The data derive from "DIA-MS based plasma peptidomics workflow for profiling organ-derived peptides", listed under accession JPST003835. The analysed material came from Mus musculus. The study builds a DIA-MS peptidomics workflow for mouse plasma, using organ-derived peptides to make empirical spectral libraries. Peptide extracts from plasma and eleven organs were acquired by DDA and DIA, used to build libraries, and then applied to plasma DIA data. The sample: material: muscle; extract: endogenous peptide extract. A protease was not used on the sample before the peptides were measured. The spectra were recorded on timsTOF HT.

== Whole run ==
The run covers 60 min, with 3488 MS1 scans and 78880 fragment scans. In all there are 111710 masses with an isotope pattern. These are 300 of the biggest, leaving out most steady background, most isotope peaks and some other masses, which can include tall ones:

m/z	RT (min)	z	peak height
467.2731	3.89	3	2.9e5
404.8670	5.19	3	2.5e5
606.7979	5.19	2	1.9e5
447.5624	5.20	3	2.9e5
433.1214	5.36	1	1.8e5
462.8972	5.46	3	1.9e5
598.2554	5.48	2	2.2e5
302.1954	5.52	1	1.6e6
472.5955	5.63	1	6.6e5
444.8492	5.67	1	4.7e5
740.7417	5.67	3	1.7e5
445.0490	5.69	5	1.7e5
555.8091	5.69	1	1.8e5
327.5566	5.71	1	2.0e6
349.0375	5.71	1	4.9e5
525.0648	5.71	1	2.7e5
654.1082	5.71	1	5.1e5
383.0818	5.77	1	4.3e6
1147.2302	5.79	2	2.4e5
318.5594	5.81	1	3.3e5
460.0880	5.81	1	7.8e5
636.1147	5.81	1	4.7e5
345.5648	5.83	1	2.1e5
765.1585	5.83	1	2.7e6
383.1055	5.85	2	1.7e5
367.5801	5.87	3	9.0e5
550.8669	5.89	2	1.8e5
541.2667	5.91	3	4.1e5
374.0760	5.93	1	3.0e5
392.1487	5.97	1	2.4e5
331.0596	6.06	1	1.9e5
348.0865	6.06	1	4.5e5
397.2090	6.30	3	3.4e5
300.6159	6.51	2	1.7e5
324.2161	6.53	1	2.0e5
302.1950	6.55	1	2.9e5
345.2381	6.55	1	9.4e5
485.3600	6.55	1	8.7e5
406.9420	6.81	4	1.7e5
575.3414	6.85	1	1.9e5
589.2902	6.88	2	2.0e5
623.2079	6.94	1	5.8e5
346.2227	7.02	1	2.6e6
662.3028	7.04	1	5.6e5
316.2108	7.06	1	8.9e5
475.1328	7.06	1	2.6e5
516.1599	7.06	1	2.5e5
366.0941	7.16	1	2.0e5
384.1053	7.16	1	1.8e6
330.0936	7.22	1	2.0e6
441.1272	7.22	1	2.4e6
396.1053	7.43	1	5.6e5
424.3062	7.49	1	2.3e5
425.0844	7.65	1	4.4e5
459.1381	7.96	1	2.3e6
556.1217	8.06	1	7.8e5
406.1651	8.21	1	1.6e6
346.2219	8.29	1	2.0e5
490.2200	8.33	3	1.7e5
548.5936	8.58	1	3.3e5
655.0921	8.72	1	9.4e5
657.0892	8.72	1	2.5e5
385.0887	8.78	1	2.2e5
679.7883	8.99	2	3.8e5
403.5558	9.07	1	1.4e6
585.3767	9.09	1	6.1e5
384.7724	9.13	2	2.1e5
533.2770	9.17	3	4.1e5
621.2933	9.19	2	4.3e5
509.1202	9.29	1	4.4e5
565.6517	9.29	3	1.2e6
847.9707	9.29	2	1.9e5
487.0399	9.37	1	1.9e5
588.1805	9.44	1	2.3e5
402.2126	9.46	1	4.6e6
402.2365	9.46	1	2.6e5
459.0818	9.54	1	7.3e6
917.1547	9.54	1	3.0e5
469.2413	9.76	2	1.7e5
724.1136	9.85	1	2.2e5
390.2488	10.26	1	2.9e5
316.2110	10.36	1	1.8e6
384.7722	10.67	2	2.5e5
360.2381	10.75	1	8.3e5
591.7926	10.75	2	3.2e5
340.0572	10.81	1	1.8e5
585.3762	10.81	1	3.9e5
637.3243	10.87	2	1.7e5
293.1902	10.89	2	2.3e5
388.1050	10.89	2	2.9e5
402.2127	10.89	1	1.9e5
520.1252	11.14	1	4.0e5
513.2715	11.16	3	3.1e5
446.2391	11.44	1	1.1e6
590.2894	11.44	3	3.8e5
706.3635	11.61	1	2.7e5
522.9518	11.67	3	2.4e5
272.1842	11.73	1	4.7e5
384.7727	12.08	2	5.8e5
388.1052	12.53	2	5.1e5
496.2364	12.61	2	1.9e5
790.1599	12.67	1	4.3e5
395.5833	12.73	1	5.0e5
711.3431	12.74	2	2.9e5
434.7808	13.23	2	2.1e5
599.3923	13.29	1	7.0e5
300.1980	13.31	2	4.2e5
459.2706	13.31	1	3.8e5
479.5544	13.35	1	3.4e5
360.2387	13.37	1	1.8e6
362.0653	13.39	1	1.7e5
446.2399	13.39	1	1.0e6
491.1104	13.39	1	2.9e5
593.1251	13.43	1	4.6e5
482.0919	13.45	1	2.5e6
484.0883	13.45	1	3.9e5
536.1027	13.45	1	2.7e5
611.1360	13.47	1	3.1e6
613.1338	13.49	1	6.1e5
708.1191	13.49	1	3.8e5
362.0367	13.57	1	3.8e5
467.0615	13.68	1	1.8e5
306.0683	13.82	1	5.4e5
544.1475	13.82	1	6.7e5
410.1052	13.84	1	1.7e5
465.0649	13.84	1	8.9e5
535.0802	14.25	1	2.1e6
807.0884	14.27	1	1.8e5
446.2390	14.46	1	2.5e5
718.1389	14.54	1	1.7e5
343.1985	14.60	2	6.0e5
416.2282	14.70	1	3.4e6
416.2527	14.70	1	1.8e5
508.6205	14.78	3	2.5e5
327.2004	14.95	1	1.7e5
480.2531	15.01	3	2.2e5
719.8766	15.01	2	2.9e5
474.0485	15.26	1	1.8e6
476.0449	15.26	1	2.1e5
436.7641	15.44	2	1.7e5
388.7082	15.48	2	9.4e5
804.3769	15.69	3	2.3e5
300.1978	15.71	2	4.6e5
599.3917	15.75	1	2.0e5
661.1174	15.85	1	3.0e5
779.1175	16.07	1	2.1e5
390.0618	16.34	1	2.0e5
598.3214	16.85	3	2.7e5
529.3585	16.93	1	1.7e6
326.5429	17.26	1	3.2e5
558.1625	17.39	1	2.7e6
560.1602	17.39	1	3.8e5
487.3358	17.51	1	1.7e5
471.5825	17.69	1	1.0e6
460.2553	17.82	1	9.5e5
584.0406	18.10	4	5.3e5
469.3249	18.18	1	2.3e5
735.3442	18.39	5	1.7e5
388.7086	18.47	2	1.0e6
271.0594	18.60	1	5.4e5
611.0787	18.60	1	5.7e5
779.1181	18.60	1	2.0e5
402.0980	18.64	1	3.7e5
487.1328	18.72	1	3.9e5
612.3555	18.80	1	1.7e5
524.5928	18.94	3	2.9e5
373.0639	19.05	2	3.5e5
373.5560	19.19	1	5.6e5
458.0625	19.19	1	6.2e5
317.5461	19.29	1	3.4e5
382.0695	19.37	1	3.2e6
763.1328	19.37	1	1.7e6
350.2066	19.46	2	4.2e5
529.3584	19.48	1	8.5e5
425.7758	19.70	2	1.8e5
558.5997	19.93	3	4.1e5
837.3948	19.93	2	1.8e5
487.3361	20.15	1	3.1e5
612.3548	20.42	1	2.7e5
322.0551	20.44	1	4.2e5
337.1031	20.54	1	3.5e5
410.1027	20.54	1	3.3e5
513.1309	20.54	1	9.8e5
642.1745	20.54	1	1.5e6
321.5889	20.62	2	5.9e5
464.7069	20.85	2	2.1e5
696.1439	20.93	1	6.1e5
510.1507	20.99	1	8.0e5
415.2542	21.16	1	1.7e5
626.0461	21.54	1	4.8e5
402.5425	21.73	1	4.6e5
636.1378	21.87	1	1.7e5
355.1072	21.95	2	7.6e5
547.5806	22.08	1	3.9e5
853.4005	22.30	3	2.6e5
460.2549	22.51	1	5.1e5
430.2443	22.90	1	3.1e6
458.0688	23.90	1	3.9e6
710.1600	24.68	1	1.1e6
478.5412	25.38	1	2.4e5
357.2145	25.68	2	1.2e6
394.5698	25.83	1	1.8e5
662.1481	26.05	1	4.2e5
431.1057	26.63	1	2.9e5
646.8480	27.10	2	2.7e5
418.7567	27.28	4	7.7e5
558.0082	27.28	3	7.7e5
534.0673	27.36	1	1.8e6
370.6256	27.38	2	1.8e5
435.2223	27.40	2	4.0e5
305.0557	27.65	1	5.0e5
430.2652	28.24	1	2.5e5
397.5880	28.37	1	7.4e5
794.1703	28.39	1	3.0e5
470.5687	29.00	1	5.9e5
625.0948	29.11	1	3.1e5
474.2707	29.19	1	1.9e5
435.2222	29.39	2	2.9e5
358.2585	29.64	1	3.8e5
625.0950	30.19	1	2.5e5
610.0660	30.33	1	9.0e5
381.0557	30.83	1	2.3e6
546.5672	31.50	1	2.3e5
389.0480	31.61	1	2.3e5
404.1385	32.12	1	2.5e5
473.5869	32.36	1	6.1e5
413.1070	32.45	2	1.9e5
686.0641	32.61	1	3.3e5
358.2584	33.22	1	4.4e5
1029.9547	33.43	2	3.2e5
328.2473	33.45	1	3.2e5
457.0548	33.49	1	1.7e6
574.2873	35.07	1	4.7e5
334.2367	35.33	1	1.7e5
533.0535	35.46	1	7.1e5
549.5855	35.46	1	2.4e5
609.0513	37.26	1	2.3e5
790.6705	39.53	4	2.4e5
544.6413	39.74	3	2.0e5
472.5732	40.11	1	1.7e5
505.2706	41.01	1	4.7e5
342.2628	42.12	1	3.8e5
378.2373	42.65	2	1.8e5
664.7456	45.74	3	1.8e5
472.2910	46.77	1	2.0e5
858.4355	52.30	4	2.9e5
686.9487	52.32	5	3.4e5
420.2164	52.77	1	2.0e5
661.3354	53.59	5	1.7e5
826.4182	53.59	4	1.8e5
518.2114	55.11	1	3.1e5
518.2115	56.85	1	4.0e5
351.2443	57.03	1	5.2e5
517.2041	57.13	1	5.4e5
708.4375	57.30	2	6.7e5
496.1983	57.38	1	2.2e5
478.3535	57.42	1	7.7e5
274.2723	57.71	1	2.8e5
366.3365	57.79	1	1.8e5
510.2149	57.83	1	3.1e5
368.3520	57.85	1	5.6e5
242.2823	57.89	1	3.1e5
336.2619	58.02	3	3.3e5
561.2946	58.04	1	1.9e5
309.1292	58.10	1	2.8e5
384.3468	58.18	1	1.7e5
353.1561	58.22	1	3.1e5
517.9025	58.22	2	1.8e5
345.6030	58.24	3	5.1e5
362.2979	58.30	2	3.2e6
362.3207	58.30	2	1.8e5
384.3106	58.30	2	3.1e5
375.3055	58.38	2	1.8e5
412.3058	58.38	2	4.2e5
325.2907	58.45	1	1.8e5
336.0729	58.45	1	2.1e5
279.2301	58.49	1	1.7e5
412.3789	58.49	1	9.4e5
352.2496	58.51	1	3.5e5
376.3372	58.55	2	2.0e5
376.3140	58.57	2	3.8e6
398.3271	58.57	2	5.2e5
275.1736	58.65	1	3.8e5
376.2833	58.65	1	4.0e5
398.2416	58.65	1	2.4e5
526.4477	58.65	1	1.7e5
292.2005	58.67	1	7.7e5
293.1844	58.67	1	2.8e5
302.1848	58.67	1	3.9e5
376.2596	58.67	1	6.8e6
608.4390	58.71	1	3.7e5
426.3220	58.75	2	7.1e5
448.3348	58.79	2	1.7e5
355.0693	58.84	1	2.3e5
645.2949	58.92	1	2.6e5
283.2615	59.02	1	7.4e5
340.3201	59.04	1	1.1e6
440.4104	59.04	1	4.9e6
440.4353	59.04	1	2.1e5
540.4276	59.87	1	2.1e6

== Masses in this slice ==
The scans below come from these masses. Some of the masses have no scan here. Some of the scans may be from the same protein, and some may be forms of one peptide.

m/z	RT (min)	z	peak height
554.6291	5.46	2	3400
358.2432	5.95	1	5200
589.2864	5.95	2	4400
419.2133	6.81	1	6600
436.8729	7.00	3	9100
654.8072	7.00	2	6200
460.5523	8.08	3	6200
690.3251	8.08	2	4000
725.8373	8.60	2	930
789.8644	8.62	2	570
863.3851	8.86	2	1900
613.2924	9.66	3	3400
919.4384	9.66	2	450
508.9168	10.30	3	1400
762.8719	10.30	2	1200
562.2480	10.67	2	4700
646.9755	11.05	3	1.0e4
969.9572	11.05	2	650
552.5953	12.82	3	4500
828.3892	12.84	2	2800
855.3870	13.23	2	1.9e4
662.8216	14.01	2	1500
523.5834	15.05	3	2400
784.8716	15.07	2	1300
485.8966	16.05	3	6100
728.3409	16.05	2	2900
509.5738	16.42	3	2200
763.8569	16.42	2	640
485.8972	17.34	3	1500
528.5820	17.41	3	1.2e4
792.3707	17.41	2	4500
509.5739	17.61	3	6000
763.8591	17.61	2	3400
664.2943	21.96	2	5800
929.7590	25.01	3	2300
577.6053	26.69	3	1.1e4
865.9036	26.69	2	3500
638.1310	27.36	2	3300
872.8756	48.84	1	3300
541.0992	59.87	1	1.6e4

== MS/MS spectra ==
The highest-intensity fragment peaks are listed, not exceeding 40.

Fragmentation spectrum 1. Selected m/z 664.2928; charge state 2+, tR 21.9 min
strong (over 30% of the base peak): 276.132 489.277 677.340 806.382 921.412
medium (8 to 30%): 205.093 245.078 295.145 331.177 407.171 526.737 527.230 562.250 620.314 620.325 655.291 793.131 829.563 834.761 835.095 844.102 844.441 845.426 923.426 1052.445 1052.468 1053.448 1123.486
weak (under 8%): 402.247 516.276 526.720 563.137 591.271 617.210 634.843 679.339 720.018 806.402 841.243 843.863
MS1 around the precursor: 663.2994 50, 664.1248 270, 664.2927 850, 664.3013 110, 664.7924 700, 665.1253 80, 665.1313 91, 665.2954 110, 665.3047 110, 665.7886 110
Peak identities: {"y3": 402.247, "y4": 489.277, "y5": 620.314, "y6": 677.340, "y7": 806.382, "y8": 921.412, "y9": 1052.445, "y9++": 526.737, "y10": 1123.486, "y10++": 562.250, "b2": 205.093, "b3": 276.132, "b4": 407.171, "precursor-H2O++": 655.291, "int. DE": 245.078}
Matches:
1. GFAMDEGMSQVR | 99%
Protein: Svs2 protein (Semg1, Q3B802)

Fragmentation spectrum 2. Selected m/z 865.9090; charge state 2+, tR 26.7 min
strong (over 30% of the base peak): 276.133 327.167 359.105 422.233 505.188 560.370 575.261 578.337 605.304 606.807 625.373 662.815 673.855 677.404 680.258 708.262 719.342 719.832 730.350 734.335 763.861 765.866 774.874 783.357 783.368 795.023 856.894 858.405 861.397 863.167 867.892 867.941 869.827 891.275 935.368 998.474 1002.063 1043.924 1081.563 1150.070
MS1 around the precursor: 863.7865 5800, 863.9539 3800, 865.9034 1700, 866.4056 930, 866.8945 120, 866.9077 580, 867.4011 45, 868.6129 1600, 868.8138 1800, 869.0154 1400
Peak identities: {"y3": 422.233, "y4": 578.337, "y5": 677.404, "y10++": 605.304, "y11++": 662.815, "y13++": 763.861, "b3": 276.133, "b7": 708.262, "b13++": 719.342, "b14++": 783.368, "y12-NH3++": 719.832, "precursor-H2O++": 856.894}
Matches:
1. GFAMDEGMSQVRKQF | 99%
Protein: Svs2 protein (Semg1, Q3B802)

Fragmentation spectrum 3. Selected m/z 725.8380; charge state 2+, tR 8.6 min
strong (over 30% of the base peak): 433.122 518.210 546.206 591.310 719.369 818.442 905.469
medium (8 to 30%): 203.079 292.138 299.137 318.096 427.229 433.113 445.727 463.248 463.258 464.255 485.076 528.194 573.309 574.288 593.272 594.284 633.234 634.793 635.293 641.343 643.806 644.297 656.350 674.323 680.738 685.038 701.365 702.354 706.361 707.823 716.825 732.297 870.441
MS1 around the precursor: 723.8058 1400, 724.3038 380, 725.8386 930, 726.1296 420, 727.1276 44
Peak identities: {"y4": 463.248, "y5": 591.310, "y6": 719.369, "y7": 818.442, "y8": 905.469, "b3": 318.096, "b4": 433.122, "b5": 546.206, "b6": 633.234, "b7": 732.297, "y5-H2O": 573.309, "y5-NH3": 574.288, "y6-H2O": 701.365, "y6-NH3": 702.354, "b5-H2O": 528.194, "b11-H2O++": 593.272, "b12-H2O++": 643.806, "b12-NH3++": 644.297, "a5": 518.210, "precursor-H2O++": 716.825}
Matches:
1. SDDDLSVQQKSTQ | 99%
Protein: Svs2 protein (Semg1, Q3B802)

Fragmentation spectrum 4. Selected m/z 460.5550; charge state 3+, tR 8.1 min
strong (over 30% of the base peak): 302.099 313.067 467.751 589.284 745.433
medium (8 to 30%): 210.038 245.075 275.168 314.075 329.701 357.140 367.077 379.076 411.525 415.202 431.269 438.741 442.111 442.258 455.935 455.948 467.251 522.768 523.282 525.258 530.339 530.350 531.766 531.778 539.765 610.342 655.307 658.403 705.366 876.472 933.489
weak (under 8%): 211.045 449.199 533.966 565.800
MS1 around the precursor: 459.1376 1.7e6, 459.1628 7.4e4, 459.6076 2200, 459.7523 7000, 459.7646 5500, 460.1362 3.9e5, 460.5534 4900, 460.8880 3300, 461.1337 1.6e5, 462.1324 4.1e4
Peak identities: {"y2": 275.168, "y3": 431.269, "y4": 530.339, "y5": 658.403, "y5++": 329.701, "y6": 745.433, "y7": 876.472, "y7++": 438.741, "y8": 933.489, "y8++": 467.251, "y9++": 531.766, "y10++": 589.284, "y9-H2O++": 522.768, "int. DE": 245.075, "int. DEG": 302.099}
Matches:
1. AMDEGMSQVRKQ | 99%
Protein: Svs2 protein (Semg1, Q3B802)

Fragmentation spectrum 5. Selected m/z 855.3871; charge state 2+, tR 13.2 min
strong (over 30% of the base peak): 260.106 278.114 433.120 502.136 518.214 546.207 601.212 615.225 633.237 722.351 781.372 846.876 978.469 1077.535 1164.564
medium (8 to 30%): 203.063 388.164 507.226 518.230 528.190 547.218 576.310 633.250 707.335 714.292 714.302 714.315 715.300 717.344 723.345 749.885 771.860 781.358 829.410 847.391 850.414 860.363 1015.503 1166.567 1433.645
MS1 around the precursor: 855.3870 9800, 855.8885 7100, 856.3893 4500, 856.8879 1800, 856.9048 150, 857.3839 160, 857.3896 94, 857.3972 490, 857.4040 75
Against scan 3, the neutral mass is about 259.10 Da heavier. Recurring here: scan 3's b4, b5 and b6. Moved by the same mass: that scan's y4 to 722.351 (y6 here), y5 to 850.414 (y7 here), y6 to 978.469 (y8 here), y7 to 1077.535 (y9 here), y8 to 1164.564 (y10 here).
Peak identities: {"y2": 278.114, "y4": 507.226, "y6": 722.351, "y7": 850.414, "y8": 978.469, "y9": 1077.535, "y10": 1164.564, "b2": 203.063, "b4": 433.120, "b5": 546.207, "b6": 633.237, "b8": 860.363, "y2-H2O": 260.106, "y3-H2O": 388.164, "b5-H2O": 528.190, "b6-H2O": 615.225, "b7-H2O": 714.292, "b14-H2O++": 771.860, "precursor-NH3++": 846.876}
Matches:
1. SDDDLSVQQKSTQQM | 99%
Protein: Svs2 protein (Semg1, Q3B802)

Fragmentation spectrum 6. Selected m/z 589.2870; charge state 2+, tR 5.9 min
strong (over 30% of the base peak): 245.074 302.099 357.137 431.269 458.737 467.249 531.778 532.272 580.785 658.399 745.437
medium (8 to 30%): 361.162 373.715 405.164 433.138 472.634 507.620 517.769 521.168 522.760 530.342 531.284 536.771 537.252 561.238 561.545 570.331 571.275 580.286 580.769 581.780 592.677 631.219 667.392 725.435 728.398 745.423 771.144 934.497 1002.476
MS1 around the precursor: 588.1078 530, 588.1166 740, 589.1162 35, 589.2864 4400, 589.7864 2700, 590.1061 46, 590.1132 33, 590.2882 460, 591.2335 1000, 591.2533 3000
Relative to scan 4, this peptide measures about 202.08 Da lighter. Shared peaks include that scan's y3, y4, y5, y6, y8++ and y9++.
Peak identities: {"y3": 431.269, "y4": 530.342, "y5": 658.399, "y6": 745.437, "y8++": 467.249, "y9++": 531.778, "b2": 245.074, "b3": 302.099, "b4": 433.138, "y6-NH3": 728.398, "y8-NH3++": 458.737, "y9-H2O++": 522.760, "precursor-H2O++": 580.286, "precursor-NH3++": 580.769, "precursor-H2O++ 13C": 580.785}
Matches:
1. DEGMSQVRKQ | 99%
Protein: Svs2 protein (Semg1, Q3B802)

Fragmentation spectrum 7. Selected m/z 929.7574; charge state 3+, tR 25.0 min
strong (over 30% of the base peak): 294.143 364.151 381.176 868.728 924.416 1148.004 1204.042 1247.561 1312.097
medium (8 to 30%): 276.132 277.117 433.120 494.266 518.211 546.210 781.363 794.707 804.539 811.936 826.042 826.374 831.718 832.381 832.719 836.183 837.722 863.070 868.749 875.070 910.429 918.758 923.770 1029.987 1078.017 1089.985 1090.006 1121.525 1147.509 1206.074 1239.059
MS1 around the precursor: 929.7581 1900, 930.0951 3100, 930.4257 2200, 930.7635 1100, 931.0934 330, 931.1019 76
Peak identities: {"y2": 294.143, "y3": 381.176, "y4": 494.266, "y18++": 1078.017, "y19++": 1121.525, "b4": 433.120, "b5": 546.210, "b16++": 910.429, "b19++": 1089.985, "b20++": 1147.509, "b21++": 1204.042, "b22++": 1247.561, "y2-H2O": 276.132, "y2-NH3": 277.117, "y3-NH3": 364.151, "b22-NH3++": 1239.059, "a5": 518.211, "precursor-H2O+++": 923.770, "b20++ 13C": 1148.004}
Matches:
1. SDDDLSVQQKSTQQMKTEEDLSQF | 90%
Protein: Svs2 protein (Semg1, Q3B802)

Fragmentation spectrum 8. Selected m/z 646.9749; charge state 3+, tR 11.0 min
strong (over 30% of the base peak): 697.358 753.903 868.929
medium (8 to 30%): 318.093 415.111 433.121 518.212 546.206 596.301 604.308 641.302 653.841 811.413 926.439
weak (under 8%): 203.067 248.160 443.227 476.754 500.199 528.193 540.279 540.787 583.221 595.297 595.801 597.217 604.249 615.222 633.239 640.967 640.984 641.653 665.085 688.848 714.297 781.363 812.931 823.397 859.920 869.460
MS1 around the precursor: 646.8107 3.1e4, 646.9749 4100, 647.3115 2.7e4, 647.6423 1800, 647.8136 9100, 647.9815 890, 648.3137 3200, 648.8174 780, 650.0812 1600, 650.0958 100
Against scan 5, the neutral mass is about 229.14 Da heavier. The peaks in common include scan 5's b2, b4, b5 and b6.
Peak identities: {"y2": 248.160, "y7": 823.397, "y9++": 540.279, "y10++": 604.308, "y11++": 653.841, "y12++": 697.358, "y13++": 753.903, "y14++": 811.413, "y15++": 868.929, "y16++": 926.439, "b2": 203.067, "b3": 318.093, "b4": 433.121, "b5": 546.206, "b6": 633.239, "y10-H2O++": 595.297, "y10-NH3++": 595.801, "y12-NH3++": 688.848, "y15-H2O++": 859.920, "b4-H2O": 415.111, "b5-H2O": 528.193, "b6-H2O": 615.222, "b7-H2O": 714.297, "a5": 518.212, "precursor-H2O+++": 640.967, "precursor-NH3+++": 641.302, "int. SVQQ": 443.227}
Matches:
1. SDDDLSVQQKSTQQMKT | 99%
Protein: Svs2 protein (Semg1, Q3B802)

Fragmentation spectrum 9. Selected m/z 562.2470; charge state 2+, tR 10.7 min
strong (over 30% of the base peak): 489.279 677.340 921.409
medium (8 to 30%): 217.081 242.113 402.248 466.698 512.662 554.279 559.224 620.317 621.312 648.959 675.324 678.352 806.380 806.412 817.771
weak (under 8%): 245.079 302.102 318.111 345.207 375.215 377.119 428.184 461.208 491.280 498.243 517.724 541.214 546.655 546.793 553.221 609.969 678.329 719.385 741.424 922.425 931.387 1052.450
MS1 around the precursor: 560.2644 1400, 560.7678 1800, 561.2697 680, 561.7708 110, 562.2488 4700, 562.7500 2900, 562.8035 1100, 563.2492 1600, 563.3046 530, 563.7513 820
Compared with scan 1, the neutral mass is about 204.09 Da lighter. Recurring here: that scan's y3, y4, y5, y6, y7, y8 and y9.
Peak identities: {"y3": 402.248, "y4": 489.279, "y5": 620.317, "y6": 677.340, "y7": 806.380, "y8": 921.409, "y8++": 461.208, "y9": 1052.450, "b3": 318.111, "y9-H2O++": 517.724, "int. DE-CO": 217.081, "int. DE": 245.079}
Matches:
1. AMDEGMSQVR | 99%
Protein: Svs2 protein (Semg1, Q3B802)

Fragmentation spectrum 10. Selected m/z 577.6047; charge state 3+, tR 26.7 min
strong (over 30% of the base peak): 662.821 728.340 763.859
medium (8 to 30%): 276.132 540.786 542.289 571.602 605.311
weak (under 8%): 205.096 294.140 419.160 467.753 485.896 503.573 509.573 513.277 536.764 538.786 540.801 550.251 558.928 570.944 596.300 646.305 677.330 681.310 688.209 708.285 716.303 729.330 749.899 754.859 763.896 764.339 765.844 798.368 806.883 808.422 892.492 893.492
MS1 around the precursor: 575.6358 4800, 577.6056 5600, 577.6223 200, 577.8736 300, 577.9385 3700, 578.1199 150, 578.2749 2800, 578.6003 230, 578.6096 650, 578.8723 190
Same neutral mass as scan 2, in a different charge state and at about the same time. Recurring here: scan 2's b3, y10++, y11++ and y13++.
Peak identities: {"y2": 294.140, "y7": 892.492, "y9++": 540.786, "y10++": 605.311, "y11++": 662.821, "y12++": 728.340, "y12+++": 485.896, "y13++": 763.859, "y13+++": 509.573, "b2": 205.096, "b3": 276.132, "y10-H2O++": 596.300, "y13-H2O++": 754.859, "precursor-H2O+++": 571.602}
Matches:
1. GFAMDEGMSQVRKQF | 99%
Protein: Svs2 protein (Semg1, Q3B802)

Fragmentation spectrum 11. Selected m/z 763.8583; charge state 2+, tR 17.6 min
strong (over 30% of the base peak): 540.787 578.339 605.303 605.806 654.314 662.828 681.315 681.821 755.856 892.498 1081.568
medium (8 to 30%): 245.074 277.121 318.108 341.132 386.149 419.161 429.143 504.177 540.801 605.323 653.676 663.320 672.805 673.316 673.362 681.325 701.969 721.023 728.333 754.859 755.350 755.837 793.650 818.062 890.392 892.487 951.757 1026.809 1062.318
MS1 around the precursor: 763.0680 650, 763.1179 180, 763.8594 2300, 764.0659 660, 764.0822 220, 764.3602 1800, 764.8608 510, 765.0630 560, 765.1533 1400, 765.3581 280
Relative to scan 4, this peptide measures about 147.06 Da heavier. Moved by the same mass, divided by the ion's charge: that scan's y3 to 578.339 (y4 here), y6 to 892.498 (y7 here), y8++ to 540.787 (y9++ here), y9++ to 605.303 (y10++ here), y10++ to 662.828 (y11++ here).
Peak identities: {"y4": 578.339, "y7": 892.498, "y9++": 540.787, "y10++": 605.303, "y11++": 662.828, "y12++": 728.333, "b3": 318.108, "b5": 504.177, "b12++": 681.315, "y2-NH3": 277.121, "y11-NH3++": 654.314, "b4-H2O": 429.143, "b12-NH3++": 672.805, "precursor-H2O++": 754.859, "precursor-NH3++": 755.350, "int. DE": 245.074, "y10++ 13C": 605.806, "precursor-NH3++ 13C": 755.856}
Matches:
1. AMDEGMSQVRKQF | 99%
Protein: Svs2 protein (Semg1, Q3B802)

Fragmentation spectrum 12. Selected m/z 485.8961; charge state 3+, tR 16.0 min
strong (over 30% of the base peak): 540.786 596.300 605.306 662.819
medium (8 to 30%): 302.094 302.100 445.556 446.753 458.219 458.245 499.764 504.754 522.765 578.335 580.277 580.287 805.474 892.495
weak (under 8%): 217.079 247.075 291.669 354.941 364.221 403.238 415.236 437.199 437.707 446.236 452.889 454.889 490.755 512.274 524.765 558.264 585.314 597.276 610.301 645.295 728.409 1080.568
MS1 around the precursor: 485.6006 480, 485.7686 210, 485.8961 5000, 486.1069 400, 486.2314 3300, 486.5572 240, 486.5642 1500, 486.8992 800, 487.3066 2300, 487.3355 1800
Against scan 11, the neutral mass is about 71.04 Da lighter. Shared peaks include scan 11's y4, y7, y9++, y10++ and y11++. Moved by the same mass: that scan's b3 to 247.075 (b2 here).
Peak identities: {"y4": 578.335, "y6": 805.474, "y6++": 403.238, "y7": 892.495, "y7++": 446.753, "y8++": 512.274, "y9": 1080.568, "y9++": 540.786, "y10++": 605.306, "y11++": 662.819, "b2": 247.075, "y10-H2O++": 596.300, "int. DEG": 302.100}
Matches:
1. MDEGMSQVRKQF | 99%
Protein: Svs2 protein (Semg1, Q3B802)

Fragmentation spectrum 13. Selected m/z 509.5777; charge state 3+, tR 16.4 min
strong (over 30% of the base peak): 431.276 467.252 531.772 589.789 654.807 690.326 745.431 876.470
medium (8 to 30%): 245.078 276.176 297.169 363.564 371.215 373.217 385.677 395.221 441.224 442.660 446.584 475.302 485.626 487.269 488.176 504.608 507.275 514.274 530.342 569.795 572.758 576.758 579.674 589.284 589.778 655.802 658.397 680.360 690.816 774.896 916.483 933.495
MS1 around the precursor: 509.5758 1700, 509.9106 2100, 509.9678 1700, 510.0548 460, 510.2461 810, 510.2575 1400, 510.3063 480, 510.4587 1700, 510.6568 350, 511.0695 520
Against scan 4, the neutral mass is about 147.07 Da heavier. Recurring here: that scan's y4, y5, y6, y7, y8, y8++, y9++ and y10++.
Peak identities: {"y3": 431.276, "y4": 530.342, "y5": 658.397, "y6": 745.431, "y6++": 373.217, "y7": 876.470, "y8": 933.495, "y8++": 467.252, "y9++": 531.772, "y10++": 589.284, "y11++": 654.807, "y12++": 690.326, "b12++": 690.816, "int. DE": 245.078, "y10++ 13C": 589.789}
Matches:
1. FAMDEGMSQVRKQ | 99%
Protein: Svs2 protein (Semg1, Q3B802)

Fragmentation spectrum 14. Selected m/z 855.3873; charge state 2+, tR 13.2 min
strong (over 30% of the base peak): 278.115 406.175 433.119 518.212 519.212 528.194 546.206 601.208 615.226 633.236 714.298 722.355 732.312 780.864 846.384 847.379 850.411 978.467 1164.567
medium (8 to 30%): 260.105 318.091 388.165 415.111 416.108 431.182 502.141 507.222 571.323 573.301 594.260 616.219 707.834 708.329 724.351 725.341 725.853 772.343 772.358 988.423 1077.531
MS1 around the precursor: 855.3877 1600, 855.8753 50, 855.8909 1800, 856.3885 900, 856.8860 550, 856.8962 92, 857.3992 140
Same precursor as scan 5 and at about the same time. The peaks in common include scan 5's b6, y2, y4, y6, y7, y8, y9 and y10.
Peak identities: {"y2": 278.115, "y3": 406.175, "y4": 507.222, "y5": 594.260, "y6": 722.355, "y7": 850.411, "y8": 978.467, "y9": 1077.531, "y10": 1164.567, "b3": 318.091, "b4": 433.119, "b5": 546.206, "b6": 633.236, "b7": 732.312, "b9": 988.423, "b14++": 780.864, "y2-H2O": 260.105, "y3-H2O": 388.165, "b4-H2O": 415.111, "b5-H2O": 528.194, "b6-H2O": 615.226, "b7-H2O": 714.298, "b13-H2O++": 707.834, "b13-NH3++": 708.329, "b14-NH3++": 772.343, "a5": 518.212, "precursor-H2O++": 846.384}
Matches:
1. SDDDLSVQQKSTQQM | 99%
Protein: Svs2 protein (Semg1, Q3B802)

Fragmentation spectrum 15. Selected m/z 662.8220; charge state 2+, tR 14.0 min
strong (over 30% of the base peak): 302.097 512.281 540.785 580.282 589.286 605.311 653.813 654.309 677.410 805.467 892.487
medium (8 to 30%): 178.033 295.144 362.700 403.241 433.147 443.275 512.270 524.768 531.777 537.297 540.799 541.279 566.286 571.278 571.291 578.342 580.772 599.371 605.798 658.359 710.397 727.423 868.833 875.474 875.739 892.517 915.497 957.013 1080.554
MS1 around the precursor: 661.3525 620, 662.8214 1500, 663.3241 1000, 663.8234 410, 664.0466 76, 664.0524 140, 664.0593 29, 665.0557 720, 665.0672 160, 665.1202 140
Against scan 12, this peptide measures about 131.04 Da lighter. The peaks in common include scan 12's y4, y6, y6++, y7, y8++, y9, y9++ and y10++.
Peak identities: {"y4": 578.342, "y5": 677.410, "y6": 805.467, "y6++": 403.241, "y7": 892.487, "y8++": 512.270, "y9": 1080.554, "y9++": 540.785, "y10++": 605.311, "b3": 302.097, "b4": 433.147, "b10++": 580.282, "y7-NH3": 875.474, "y9-H2O++": 531.777, "b10-H2O++": 571.278, "precursor-H2O++": 653.813, "precursor-NH3++": 654.309}
Matches:
1. DEGMSQVRKQF | 99%
Protein: Svs2 protein (Semg1, Q3B802)

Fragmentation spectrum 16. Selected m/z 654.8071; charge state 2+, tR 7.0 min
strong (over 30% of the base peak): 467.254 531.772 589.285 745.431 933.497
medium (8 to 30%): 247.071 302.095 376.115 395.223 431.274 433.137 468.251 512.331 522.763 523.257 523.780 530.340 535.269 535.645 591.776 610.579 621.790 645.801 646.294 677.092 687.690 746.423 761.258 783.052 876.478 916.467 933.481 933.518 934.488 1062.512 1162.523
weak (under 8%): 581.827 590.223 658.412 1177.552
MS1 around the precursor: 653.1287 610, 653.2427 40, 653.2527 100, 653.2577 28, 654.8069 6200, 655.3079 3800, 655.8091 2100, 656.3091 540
Compared with scan 4, the neutral mass is about 71.04 Da lighter. Recurring here: scan 4's y4, y5, y6, y7, y8, y8++, y9++ and y10++.
Peak identities: {"y3": 431.274, "y4": 530.340, "y5": 658.412, "y6": 745.431, "y7": 876.478, "y8": 933.497, "y8++": 467.254, "y9++": 531.772, "y10": 1177.552, "y10++": 589.285, "b2": 247.071, "b3": 376.115, "b4": 433.137, "b10": 1162.523, "y4-H2O": 512.331, "y8-NH3": 916.467, "y9-H2O++": 522.763, "y9-NH3++": 523.257, "b7-H2O": 761.258, "precursor-H2O++": 645.801, "precursor-NH3++": 646.294}
Matches:
1. MDEGMSQVRKQ | 99%
Protein: Svs2 protein (Semg1, Q3B802)

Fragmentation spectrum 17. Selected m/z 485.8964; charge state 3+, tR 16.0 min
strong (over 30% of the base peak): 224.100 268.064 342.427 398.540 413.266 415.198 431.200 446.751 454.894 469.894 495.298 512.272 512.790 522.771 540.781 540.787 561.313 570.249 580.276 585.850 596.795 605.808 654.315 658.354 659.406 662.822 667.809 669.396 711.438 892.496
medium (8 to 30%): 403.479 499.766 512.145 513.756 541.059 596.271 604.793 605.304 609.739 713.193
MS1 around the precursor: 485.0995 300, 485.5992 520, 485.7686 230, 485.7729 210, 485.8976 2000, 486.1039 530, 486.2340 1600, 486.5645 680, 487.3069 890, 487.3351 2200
The same precursor as scan 12 and at about the same time. Shared peaks include that scan's y7, y7++, y8++, y9++, y10++ and y11++.
Peak identities: {"y7": 892.496, "y7++": 446.751, "y8++": 512.272, "y9++": 540.787, "y10++": 605.304, "y11++": 662.822, "y4-NH3": 561.313, "y10-NH3++": 596.795, "y11-NH3++": 654.315}
Matches:
1. MDEGMSQVRKQF | 90%
Protein: Svs2 protein (Semg1, Q3B802)

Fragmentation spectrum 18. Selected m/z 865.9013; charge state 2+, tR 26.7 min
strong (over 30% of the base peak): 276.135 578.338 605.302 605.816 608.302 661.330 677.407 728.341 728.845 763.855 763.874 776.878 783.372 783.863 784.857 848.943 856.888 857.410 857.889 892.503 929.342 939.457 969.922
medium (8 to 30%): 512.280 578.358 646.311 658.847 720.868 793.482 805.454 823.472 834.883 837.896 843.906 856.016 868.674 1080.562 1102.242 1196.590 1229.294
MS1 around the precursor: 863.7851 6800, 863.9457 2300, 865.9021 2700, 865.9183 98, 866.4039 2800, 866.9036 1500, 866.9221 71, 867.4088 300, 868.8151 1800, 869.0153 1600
The same neutral mass as scan 10, at another charge and at about the same time. Shared peaks include scan 10's b3, y7, y10++, y12++ and y13++.
Peak identities: {"y4": 578.338, "y5": 677.407, "y6": 805.454, "y7": 892.503, "y8++": 512.280, "y9": 1080.562, "y10++": 605.302, "y12++": 728.341, "y13++": 763.855, "b3": 276.135, "b14++": 783.372, "precursor-H2O++": 856.888, "y12++ 13C": 728.845}
Matches:
1. GFAMDEGMSQVRKQF | 99%
Protein: Svs2 protein (Semg1, Q3B802)

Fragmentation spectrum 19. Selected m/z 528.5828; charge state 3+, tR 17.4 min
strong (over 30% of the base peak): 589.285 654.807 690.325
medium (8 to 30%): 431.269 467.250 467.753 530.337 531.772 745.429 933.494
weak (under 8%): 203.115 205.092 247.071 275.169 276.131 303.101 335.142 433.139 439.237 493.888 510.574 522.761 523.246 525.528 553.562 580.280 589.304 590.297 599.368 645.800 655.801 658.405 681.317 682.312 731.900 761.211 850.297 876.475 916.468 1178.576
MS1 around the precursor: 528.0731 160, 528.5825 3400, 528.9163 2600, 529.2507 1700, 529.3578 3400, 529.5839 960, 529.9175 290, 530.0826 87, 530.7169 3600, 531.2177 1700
Relative to scan 13, the neutral mass is about 57.02 Da heavier. Recurring here: that scan's y6, y7, y8, y8++, y9++, y10++, y11++ and y12++.
Peak identities: {"y2": 275.169, "y3": 431.269, "y4": 530.337, "y5": 658.405, "y6": 745.429, "y7": 876.475, "y8": 933.494, "y8++": 467.250, "y9++": 531.772, "y10++": 589.285, "y11++": 654.807, "y12++": 690.325, "b3": 276.131, "y8-NH3": 916.468, "y9-H2O++": 522.761, "y10-H2O++": 580.280, "y11-H2O++": 645.800, "y12-H2O++": 681.317, "int. MDEG": 433.139, "y8++ 13C": 467.753}
Matches:
1. GFAMDEGMSQVRKQ | 99%
Protein: Svs2 protein (Semg1, Q3B802)

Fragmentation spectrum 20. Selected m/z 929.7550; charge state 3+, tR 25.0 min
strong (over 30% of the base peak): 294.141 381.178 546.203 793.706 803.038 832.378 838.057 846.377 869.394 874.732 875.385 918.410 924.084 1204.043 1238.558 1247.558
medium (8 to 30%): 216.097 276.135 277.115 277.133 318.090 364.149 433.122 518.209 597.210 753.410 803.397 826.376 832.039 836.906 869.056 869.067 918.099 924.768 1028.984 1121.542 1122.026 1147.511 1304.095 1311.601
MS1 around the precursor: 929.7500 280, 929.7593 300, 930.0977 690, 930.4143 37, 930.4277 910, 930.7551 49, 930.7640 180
The same precursor as scan 7 and at about the same time. Shared peaks include that scan's b4, b5, b20++, b21++, b22++, y2, y3 and y19++.
Peak identities: {"y2": 294.141, "y3": 381.178, "y19++": 1121.542, "b3": 318.090, "b4": 433.122, "b5": 546.203, "b15++": 846.377, "b20++": 1147.511, "b21++": 1204.043, "b22++": 1247.558, "b23++": 1311.601, "y2-H2O": 276.135, "y2-NH3": 277.115, "y3-NH3": 364.149, "b22-H2O++": 1238.558, "a5": 518.209, "precursor-NH3+++": 924.084, "int. SQ": 216.097}
Matches:
1. SDDDLSVQQKSTQQMKTEEDLSQF | 90%
Protein: Svs2 protein (Semg1, Q3B802)

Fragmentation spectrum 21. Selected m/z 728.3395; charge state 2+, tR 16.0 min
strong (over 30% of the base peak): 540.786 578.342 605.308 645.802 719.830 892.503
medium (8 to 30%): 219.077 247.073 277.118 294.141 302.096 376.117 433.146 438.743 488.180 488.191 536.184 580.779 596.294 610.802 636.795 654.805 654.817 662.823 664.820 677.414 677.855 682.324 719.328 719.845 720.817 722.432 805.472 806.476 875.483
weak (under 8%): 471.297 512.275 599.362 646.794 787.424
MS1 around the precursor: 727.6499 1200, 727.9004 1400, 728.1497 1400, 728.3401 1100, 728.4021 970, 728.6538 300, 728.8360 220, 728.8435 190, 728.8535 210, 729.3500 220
Same neutral mass as scan 12, in a different charge state and at about the same time. The peaks in common include scan 12's b2, y4, y6, y7, y8++, y9++, y10++ and y11++.
Peak identities: {"y2": 294.141, "y4": 578.342, "y5": 677.414, "y6": 805.472, "y7": 892.503, "y8++": 512.275, "y9++": 540.786, "y10++": 605.308, "y11++": 662.823, "b2": 247.073, "b3": 376.117, "b4": 433.146, "b11++": 645.802, "y2-NH3": 277.118, "y7-NH3": 875.483, "y10-H2O++": 596.294, "b11-H2O++": 636.795, "a2": 219.077, "precursor-H2O++": 719.328, "precursor-NH3++": 719.830, "int. DEG": 302.096, "y6 13C": 806.476}
Matches:
1. MDEGMSQVRKQF | 99%
Protein: Svs2 protein (Semg1, Q3B802)

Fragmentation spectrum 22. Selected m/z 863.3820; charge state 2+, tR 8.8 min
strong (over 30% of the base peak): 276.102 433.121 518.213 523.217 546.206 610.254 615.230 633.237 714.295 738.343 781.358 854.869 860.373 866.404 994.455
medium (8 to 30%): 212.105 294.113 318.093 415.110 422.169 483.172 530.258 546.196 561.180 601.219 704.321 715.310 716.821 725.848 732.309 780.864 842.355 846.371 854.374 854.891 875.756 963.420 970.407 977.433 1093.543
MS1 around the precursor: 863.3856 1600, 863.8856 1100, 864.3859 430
Relative to scan 14, this peptide measures about 15.99 Da heavier. Recurring here: scan 14's b3, b4, b5, b6, b7 and b14++. Shifted by that mass: scan 14's y2 to 294.113, y3 to 422.169, y4 to 523.217, y5 to 610.254, y6 to 738.343.
Peak identities: {"y2": 294.113, "y3": 422.169, "y4": 523.217, "y5": 610.254, "y6": 738.343, "y7": 866.404, "y8": 994.455, "y9": 1093.543, "b3": 318.093, "b4": 433.121, "b5": 546.206, "b6": 633.237, "b7": 732.309, "b8": 860.373, "b13++": 716.821, "b14++": 780.864, "y2-H2O": 276.102, "y8-NH3": 977.433, "b4-H2O": 415.110, "b6-H2O": 615.230, "b7-H2O": 714.295, "b8-H2O": 842.355, "b9-H2O": 970.407, "a5": 518.213, "precursor-H2O++": 854.374, "precursor-NH3++": 854.869}
Matches:
1. SDDDLSVQQKSTQQM[+15.9949] | 99%
Protein: Svs2 protein (Semg1, Q3B802)

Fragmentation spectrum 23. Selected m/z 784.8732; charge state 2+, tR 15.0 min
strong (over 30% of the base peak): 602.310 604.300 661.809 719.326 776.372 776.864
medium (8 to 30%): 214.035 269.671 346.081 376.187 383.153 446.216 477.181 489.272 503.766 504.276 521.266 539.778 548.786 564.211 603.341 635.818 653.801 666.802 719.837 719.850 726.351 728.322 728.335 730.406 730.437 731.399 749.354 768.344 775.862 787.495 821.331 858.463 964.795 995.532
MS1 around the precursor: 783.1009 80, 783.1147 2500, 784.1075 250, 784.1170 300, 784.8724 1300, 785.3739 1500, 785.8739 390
Peak identities: {"y4": 477.181, "y5": 564.211, "b4": 446.216, "b5": 602.310, "b6": 730.406, "b7": 858.463, "b10++": 604.300, "b11++": 661.809, "b12++": 719.326, "y7-H2O": 821.331, "precursor-H2O++": 775.862, "precursor-NH3++": 776.372}
Matches:
1. MSQVRKQFSDDDL | 99%
Protein: Svs2 protein (Semg1, Q3B802)

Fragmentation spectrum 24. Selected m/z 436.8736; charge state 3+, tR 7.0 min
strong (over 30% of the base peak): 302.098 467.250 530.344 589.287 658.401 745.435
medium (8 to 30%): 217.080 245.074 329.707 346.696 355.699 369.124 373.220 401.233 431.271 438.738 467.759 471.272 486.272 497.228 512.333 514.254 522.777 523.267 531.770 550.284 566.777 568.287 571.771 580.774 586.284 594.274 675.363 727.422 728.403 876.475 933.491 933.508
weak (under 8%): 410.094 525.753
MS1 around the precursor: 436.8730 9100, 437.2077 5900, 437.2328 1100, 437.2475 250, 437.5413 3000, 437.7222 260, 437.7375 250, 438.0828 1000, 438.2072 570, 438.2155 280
The same neutral mass as scan 16, in a different charge state and at about the same time. The peaks in common include that scan's y4, y5, y6, y7, y8, y8++, y9++ and y10++.
Peak identities: {"y3": 431.271, "y4": 530.344, "y5": 658.401, "y5++": 329.707, "y6": 745.435, "y6++": 373.220, "y7": 876.475, "y7++": 438.738, "y8": 933.491, "y8++": 467.250, "y9++": 531.770, "y10++": 589.287, "y4-H2O": 512.333, "y6-H2O": 727.422, "y6-NH3": 728.403, "y9-NH3++": 523.267, "y10-NH3++": 580.774, "int. DEG": 302.098}
Matches:
1. MDEGMSQVRKQ | 99%
Protein: Svs2 protein (Semg1, Q3B802)

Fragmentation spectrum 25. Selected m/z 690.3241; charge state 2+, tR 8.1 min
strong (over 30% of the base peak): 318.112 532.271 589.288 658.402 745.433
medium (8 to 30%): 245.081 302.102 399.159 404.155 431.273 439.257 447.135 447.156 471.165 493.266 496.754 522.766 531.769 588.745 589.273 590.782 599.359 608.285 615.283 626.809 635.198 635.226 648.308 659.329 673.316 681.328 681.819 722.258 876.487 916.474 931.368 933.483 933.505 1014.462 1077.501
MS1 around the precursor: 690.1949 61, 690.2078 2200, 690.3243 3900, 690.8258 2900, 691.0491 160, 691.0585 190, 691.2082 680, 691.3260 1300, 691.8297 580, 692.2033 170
The same neutral mass as scan 4, in a different charge state and at about the same time. Recurring here: scan 4's y3, y5, y6, y7, y9++ and y10++.
Peak identities: {"y3": 431.273, "y5": 658.402, "y6": 745.433, "y7": 876.487, "y9++": 531.769, "y10++": 589.288, "b3": 318.112, "b4": 447.156, "b6": 635.226, "b7": 722.258, "y8-NH3": 916.474, "y9-H2O++": 522.766, "b9-H2O": 931.368, "b11-H2O++": 608.285, "precursor-H2O++": 681.328, "precursor-NH3++": 681.819, "int. DEG": 302.102}
Matches:
1. AMDEGMSQVRKQ | 99%
Protein: Svs2 protein (Semg1, Q3B802)

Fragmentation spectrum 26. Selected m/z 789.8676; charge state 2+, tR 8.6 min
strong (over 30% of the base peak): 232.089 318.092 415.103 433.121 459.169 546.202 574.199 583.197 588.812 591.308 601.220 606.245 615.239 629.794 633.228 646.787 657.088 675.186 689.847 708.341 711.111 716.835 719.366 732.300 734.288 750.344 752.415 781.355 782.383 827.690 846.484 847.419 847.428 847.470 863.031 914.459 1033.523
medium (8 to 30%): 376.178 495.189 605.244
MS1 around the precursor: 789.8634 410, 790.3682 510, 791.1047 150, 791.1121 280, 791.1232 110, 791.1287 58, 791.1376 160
Against scan 3, the neutral mass is about 128.06 Da heavier. Recurring here: that scan's b3, b4, b5, b6 and b7. Moved by the same mass: that scan's y4 to 591.308 (y5 here), y5 to 719.366 (y6 here), y6 to 847.428 (y7 here), y8 to 1033.523 (y9 here).
Peak identities: {"y3": 376.178, "y5": 591.308, "y6": 719.366, "y7": 847.428, "y9": 1033.523, "b3": 318.092, "b4": 433.121, "b5": 546.202, "b6": 633.228, "b7": 732.300, "b13++": 716.835, "b4-H2O": 415.103, "precursor-NH3++": 781.355, "int. DDDL": 459.169}
Matches:
1. SDDDLSVQQKSTQQ | 99%
Protein: Svs2 protein (Semg1, Q3B802)

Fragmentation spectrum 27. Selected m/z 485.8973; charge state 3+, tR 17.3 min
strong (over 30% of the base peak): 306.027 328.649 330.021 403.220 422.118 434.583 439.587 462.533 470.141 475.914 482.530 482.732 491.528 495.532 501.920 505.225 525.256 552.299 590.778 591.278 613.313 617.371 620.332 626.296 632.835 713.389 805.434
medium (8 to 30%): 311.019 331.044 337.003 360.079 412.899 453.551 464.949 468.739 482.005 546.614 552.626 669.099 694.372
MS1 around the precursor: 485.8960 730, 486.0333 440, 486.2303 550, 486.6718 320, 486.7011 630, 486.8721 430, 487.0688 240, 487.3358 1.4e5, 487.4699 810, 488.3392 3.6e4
Compared with scan 19, the neutral mass is about 128.06 Da lighter. Shifted by that mass, divided by the ion's charge: scan 19's y6 to 617.371 (y5 here), y8 to 805.434 (y7 here), y8++ to 403.220 (y7++ here), y10++ to 525.256 (y9++ here), y11++ to 590.778 (y10++ here).
Peak identities: {"y5": 617.371, "y7": 805.434, "y7++": 403.220, "y9++": 525.256, "y10++": 590.778, "y11++": 626.296}
Matches:
1. GFAMDEGMSQVRK | 90%
Protein: Svs2 protein (Semg1, Q3B802)

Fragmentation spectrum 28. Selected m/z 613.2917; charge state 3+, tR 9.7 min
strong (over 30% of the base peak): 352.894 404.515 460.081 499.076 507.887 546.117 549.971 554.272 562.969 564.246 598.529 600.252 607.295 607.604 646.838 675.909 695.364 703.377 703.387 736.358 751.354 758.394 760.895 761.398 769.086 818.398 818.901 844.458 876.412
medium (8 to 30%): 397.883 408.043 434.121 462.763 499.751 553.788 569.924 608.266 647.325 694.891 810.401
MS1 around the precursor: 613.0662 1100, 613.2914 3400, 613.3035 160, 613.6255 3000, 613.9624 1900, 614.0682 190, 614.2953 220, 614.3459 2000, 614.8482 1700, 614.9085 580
Compared with scan 8, this peptide measures about 101.05 Da lighter. Moved by the same mass, divided by the ion's charge: scan 8's y10++ to 553.788 (y9++ here), y12++ to 646.838 (y11++ here), y13++ to 703.377 (y12++ here), y14++ to 760.895 (y13++ here).
Peak identities: {"y9++": 553.788, "y11++": 646.838, "y12++": 703.377, "y13++": 760.895, "precursor-H2O+++": 607.295, "y13++ 13C": 761.398}
Matches:
1. SDDDLSVQQKSTQQMK | 90%
Protein: Svs2 protein (Semg1, Q3B802)

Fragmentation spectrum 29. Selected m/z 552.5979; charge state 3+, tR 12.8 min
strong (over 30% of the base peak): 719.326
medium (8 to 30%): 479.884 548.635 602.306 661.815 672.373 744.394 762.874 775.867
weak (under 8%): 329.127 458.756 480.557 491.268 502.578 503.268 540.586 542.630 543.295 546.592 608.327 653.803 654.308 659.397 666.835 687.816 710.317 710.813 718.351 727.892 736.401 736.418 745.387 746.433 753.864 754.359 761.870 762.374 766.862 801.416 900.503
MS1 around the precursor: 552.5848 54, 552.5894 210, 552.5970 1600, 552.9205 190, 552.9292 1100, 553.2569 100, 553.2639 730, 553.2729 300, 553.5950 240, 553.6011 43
Relative to scan 23, the neutral mass is about 87.04 Da heavier. Shared peaks include scan 23's b5, b11++ and b12++.
Peak identities: {"y13++": 762.874, "b5": 602.306, "b8++": 503.268, "b11++": 661.815, "b12++": 719.326, "b13++": 775.867, "y13-H2O++": 753.864, "y13-NH3++": 754.359, "b3-H2O": 329.127, "b12-H2O++": 710.317, "b12-NH3++": 710.813, "b13-H2O++": 766.862, "precursor-H2O+++": 546.592}
Matches:
1. MSQVRKQFSDDDLS | 90%
Protein: Svs2 protein (Semg1, Q3B802)

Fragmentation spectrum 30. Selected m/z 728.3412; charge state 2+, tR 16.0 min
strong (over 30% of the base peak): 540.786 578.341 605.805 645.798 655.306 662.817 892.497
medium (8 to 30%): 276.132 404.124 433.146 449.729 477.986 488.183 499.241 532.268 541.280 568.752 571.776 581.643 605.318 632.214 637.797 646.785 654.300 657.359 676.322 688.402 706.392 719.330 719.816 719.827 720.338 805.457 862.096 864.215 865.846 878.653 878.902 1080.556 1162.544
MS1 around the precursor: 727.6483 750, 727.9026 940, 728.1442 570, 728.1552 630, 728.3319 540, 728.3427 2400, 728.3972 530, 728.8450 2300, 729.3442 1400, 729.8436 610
Same neutral mass as scan 17, at another charge and at about the same time. Shared peaks include that scan's y7, y9++, y10++ and y11++.
Peak identities: {"y4": 578.341, "y6": 805.457, "y7": 892.497, "y9": 1080.556, "y9++": 540.786, "y10++": 605.318, "y11++": 662.817, "b4": 433.146, "b10": 1162.544, "b11++": 645.798, "y2-H2O": 276.132, "y9-NH3++": 532.268, "y11-NH3++": 654.300, "precursor-H2O++": 719.330, "precursor-NH3++": 719.827}
Matches:
1. MDEGMSQVRKQF | 99%
Protein: Svs2 protein (Semg1, Q3B802)

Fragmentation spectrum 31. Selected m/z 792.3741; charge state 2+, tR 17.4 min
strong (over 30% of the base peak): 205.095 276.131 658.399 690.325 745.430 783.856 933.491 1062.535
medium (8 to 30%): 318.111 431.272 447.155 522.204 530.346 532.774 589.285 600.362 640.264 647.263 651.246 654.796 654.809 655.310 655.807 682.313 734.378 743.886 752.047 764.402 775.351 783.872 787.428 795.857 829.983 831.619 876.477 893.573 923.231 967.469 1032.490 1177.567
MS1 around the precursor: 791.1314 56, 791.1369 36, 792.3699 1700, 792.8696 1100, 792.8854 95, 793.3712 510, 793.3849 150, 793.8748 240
Same neutral mass as scan 19, at another charge and at about the same time. Recurring here: that scan's y4, y5, y6, y7, y8, y10++, y11++ and y12++.
Peak identities: {"y3": 431.272, "y4": 530.346, "y5": 658.399, "y6": 745.430, "y7": 876.477, "y8": 933.491, "y9": 1062.535, "y10": 1177.567, "y10++": 589.285, "y11++": 654.809, "y12++": 690.325, "b2": 205.095, "b3": 276.131, "b5": 522.204, "b6": 651.246, "precursor-NH3++": 783.856, "int. AMD": 318.111, "int. AMDE": 447.155, "y11++ 13C": 655.310, "y11++ 13C2": 655.807}
Matches:
1. GFAMDEGMSQVRKQ | 99%
Protein: Svs2 protein (Semg1, Q3B802)

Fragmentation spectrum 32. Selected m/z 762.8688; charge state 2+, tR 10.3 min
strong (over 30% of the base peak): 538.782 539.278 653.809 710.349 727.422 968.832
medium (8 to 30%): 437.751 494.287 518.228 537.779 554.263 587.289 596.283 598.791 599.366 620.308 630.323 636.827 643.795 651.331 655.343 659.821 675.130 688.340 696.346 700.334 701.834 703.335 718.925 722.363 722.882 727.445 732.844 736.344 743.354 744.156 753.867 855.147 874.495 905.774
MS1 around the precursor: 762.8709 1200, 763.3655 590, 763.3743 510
Compared with scan 29, this peptide measures about 131.05 Da lighter. Moved by the same mass, divided by the ion's charge: scan 29's b8++ to 437.751 (b7++ here), b12++ to 653.809 (b11++ here), b13++ to 710.349 (b12++ here).
Peak identities: {"b5": 599.366, "b6": 727.422, "b7": 874.495, "b7++": 437.751, "b9++": 538.782, "b11++": 653.809, "b12++": 710.349, "b10-H2O++": 587.289, "b12-NH3++": 701.834, "precursor-H2O++": 753.867}
Matches:
1. SQVRKQFSDDDLS | 99%
Protein: Svs2 protein (Semg1, Q3B802)

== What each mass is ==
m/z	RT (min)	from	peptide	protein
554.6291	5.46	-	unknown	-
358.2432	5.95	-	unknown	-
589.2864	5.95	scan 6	DEGMSQVRKQ	Semg1
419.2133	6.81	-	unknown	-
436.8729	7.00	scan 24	MDEGMSQVRKQ	Semg1
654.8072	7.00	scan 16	MDEGMSQVRKQ	Semg1
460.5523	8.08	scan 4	AMDEGMSQVRKQ	Semg1
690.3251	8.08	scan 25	AMDEGMSQVRKQ	Semg1
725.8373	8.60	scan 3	SDDDLSVQQKSTQ	Semg1
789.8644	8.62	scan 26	SDDDLSVQQKSTQQ	Semg1
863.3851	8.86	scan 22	SDDDLSVQQKSTQQM[+15.9949]	Semg1
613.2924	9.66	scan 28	SDDDLSVQQKSTQQMK	Semg1
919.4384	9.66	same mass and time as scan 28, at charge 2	SDDDLSVQQKSTQQMK	Semg1
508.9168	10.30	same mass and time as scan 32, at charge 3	SQVRKQFSDDDLS	Semg1
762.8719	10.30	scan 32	SQVRKQFSDDDLS	Semg1
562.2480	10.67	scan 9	AMDEGMSQVR	Semg1
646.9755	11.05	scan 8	SDDDLSVQQKSTQQMKT	Semg1
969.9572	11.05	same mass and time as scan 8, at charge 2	SDDDLSVQQKSTQQMKT	Semg1
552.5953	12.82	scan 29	MSQVRKQFSDDDLS	Semg1
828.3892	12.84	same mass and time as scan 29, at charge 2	MSQVRKQFSDDDLS	Semg1
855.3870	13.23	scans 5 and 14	SDDDLSVQQKSTQQM	Semg1
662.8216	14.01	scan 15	DEGMSQVRKQF	Semg1
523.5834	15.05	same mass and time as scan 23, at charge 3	MSQVRKQFSDDDL	Semg1
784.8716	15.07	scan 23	MSQVRKQFSDDDL	Semg1
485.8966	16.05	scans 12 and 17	MDEGMSQVRKQF	Semg1
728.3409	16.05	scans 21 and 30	MDEGMSQVRKQF	Semg1
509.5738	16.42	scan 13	FAMDEGMSQVRKQ	Semg1
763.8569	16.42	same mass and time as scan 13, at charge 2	FAMDEGMSQVRKQ	Semg1
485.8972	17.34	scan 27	GFAMDEGMSQVRK	Semg1
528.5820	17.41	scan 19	GFAMDEGMSQVRKQ	Semg1
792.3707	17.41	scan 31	GFAMDEGMSQVRKQ	Semg1
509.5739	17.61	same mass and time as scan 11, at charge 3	AMDEGMSQVRKQF	Semg1
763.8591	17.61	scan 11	AMDEGMSQVRKQF	Semg1
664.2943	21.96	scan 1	GFAMDEGMSQVR	Semg1
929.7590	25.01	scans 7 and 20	SDDDLSVQQKSTQQMKTEEDLSQF	Semg1
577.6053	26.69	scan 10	GFAMDEGMSQVRKQF	Semg1
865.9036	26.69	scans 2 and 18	GFAMDEGMSQVRKQF	Semg1
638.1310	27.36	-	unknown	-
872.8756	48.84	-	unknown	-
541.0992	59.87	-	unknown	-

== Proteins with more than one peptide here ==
- Scans 1, 2, 3, 4, 5, 6, 7, 8, 9, 10, 11, 12, 13, 14, 15, 16, 17, 18, 19, 20, 21, 22, 23, 24, 25, 26, 27, 28, 29, 30, 31 and 32: 21 peptides of Svs2 protein (Semg1, Q3B802). These scans cover residues 284-322 of its 409 residues.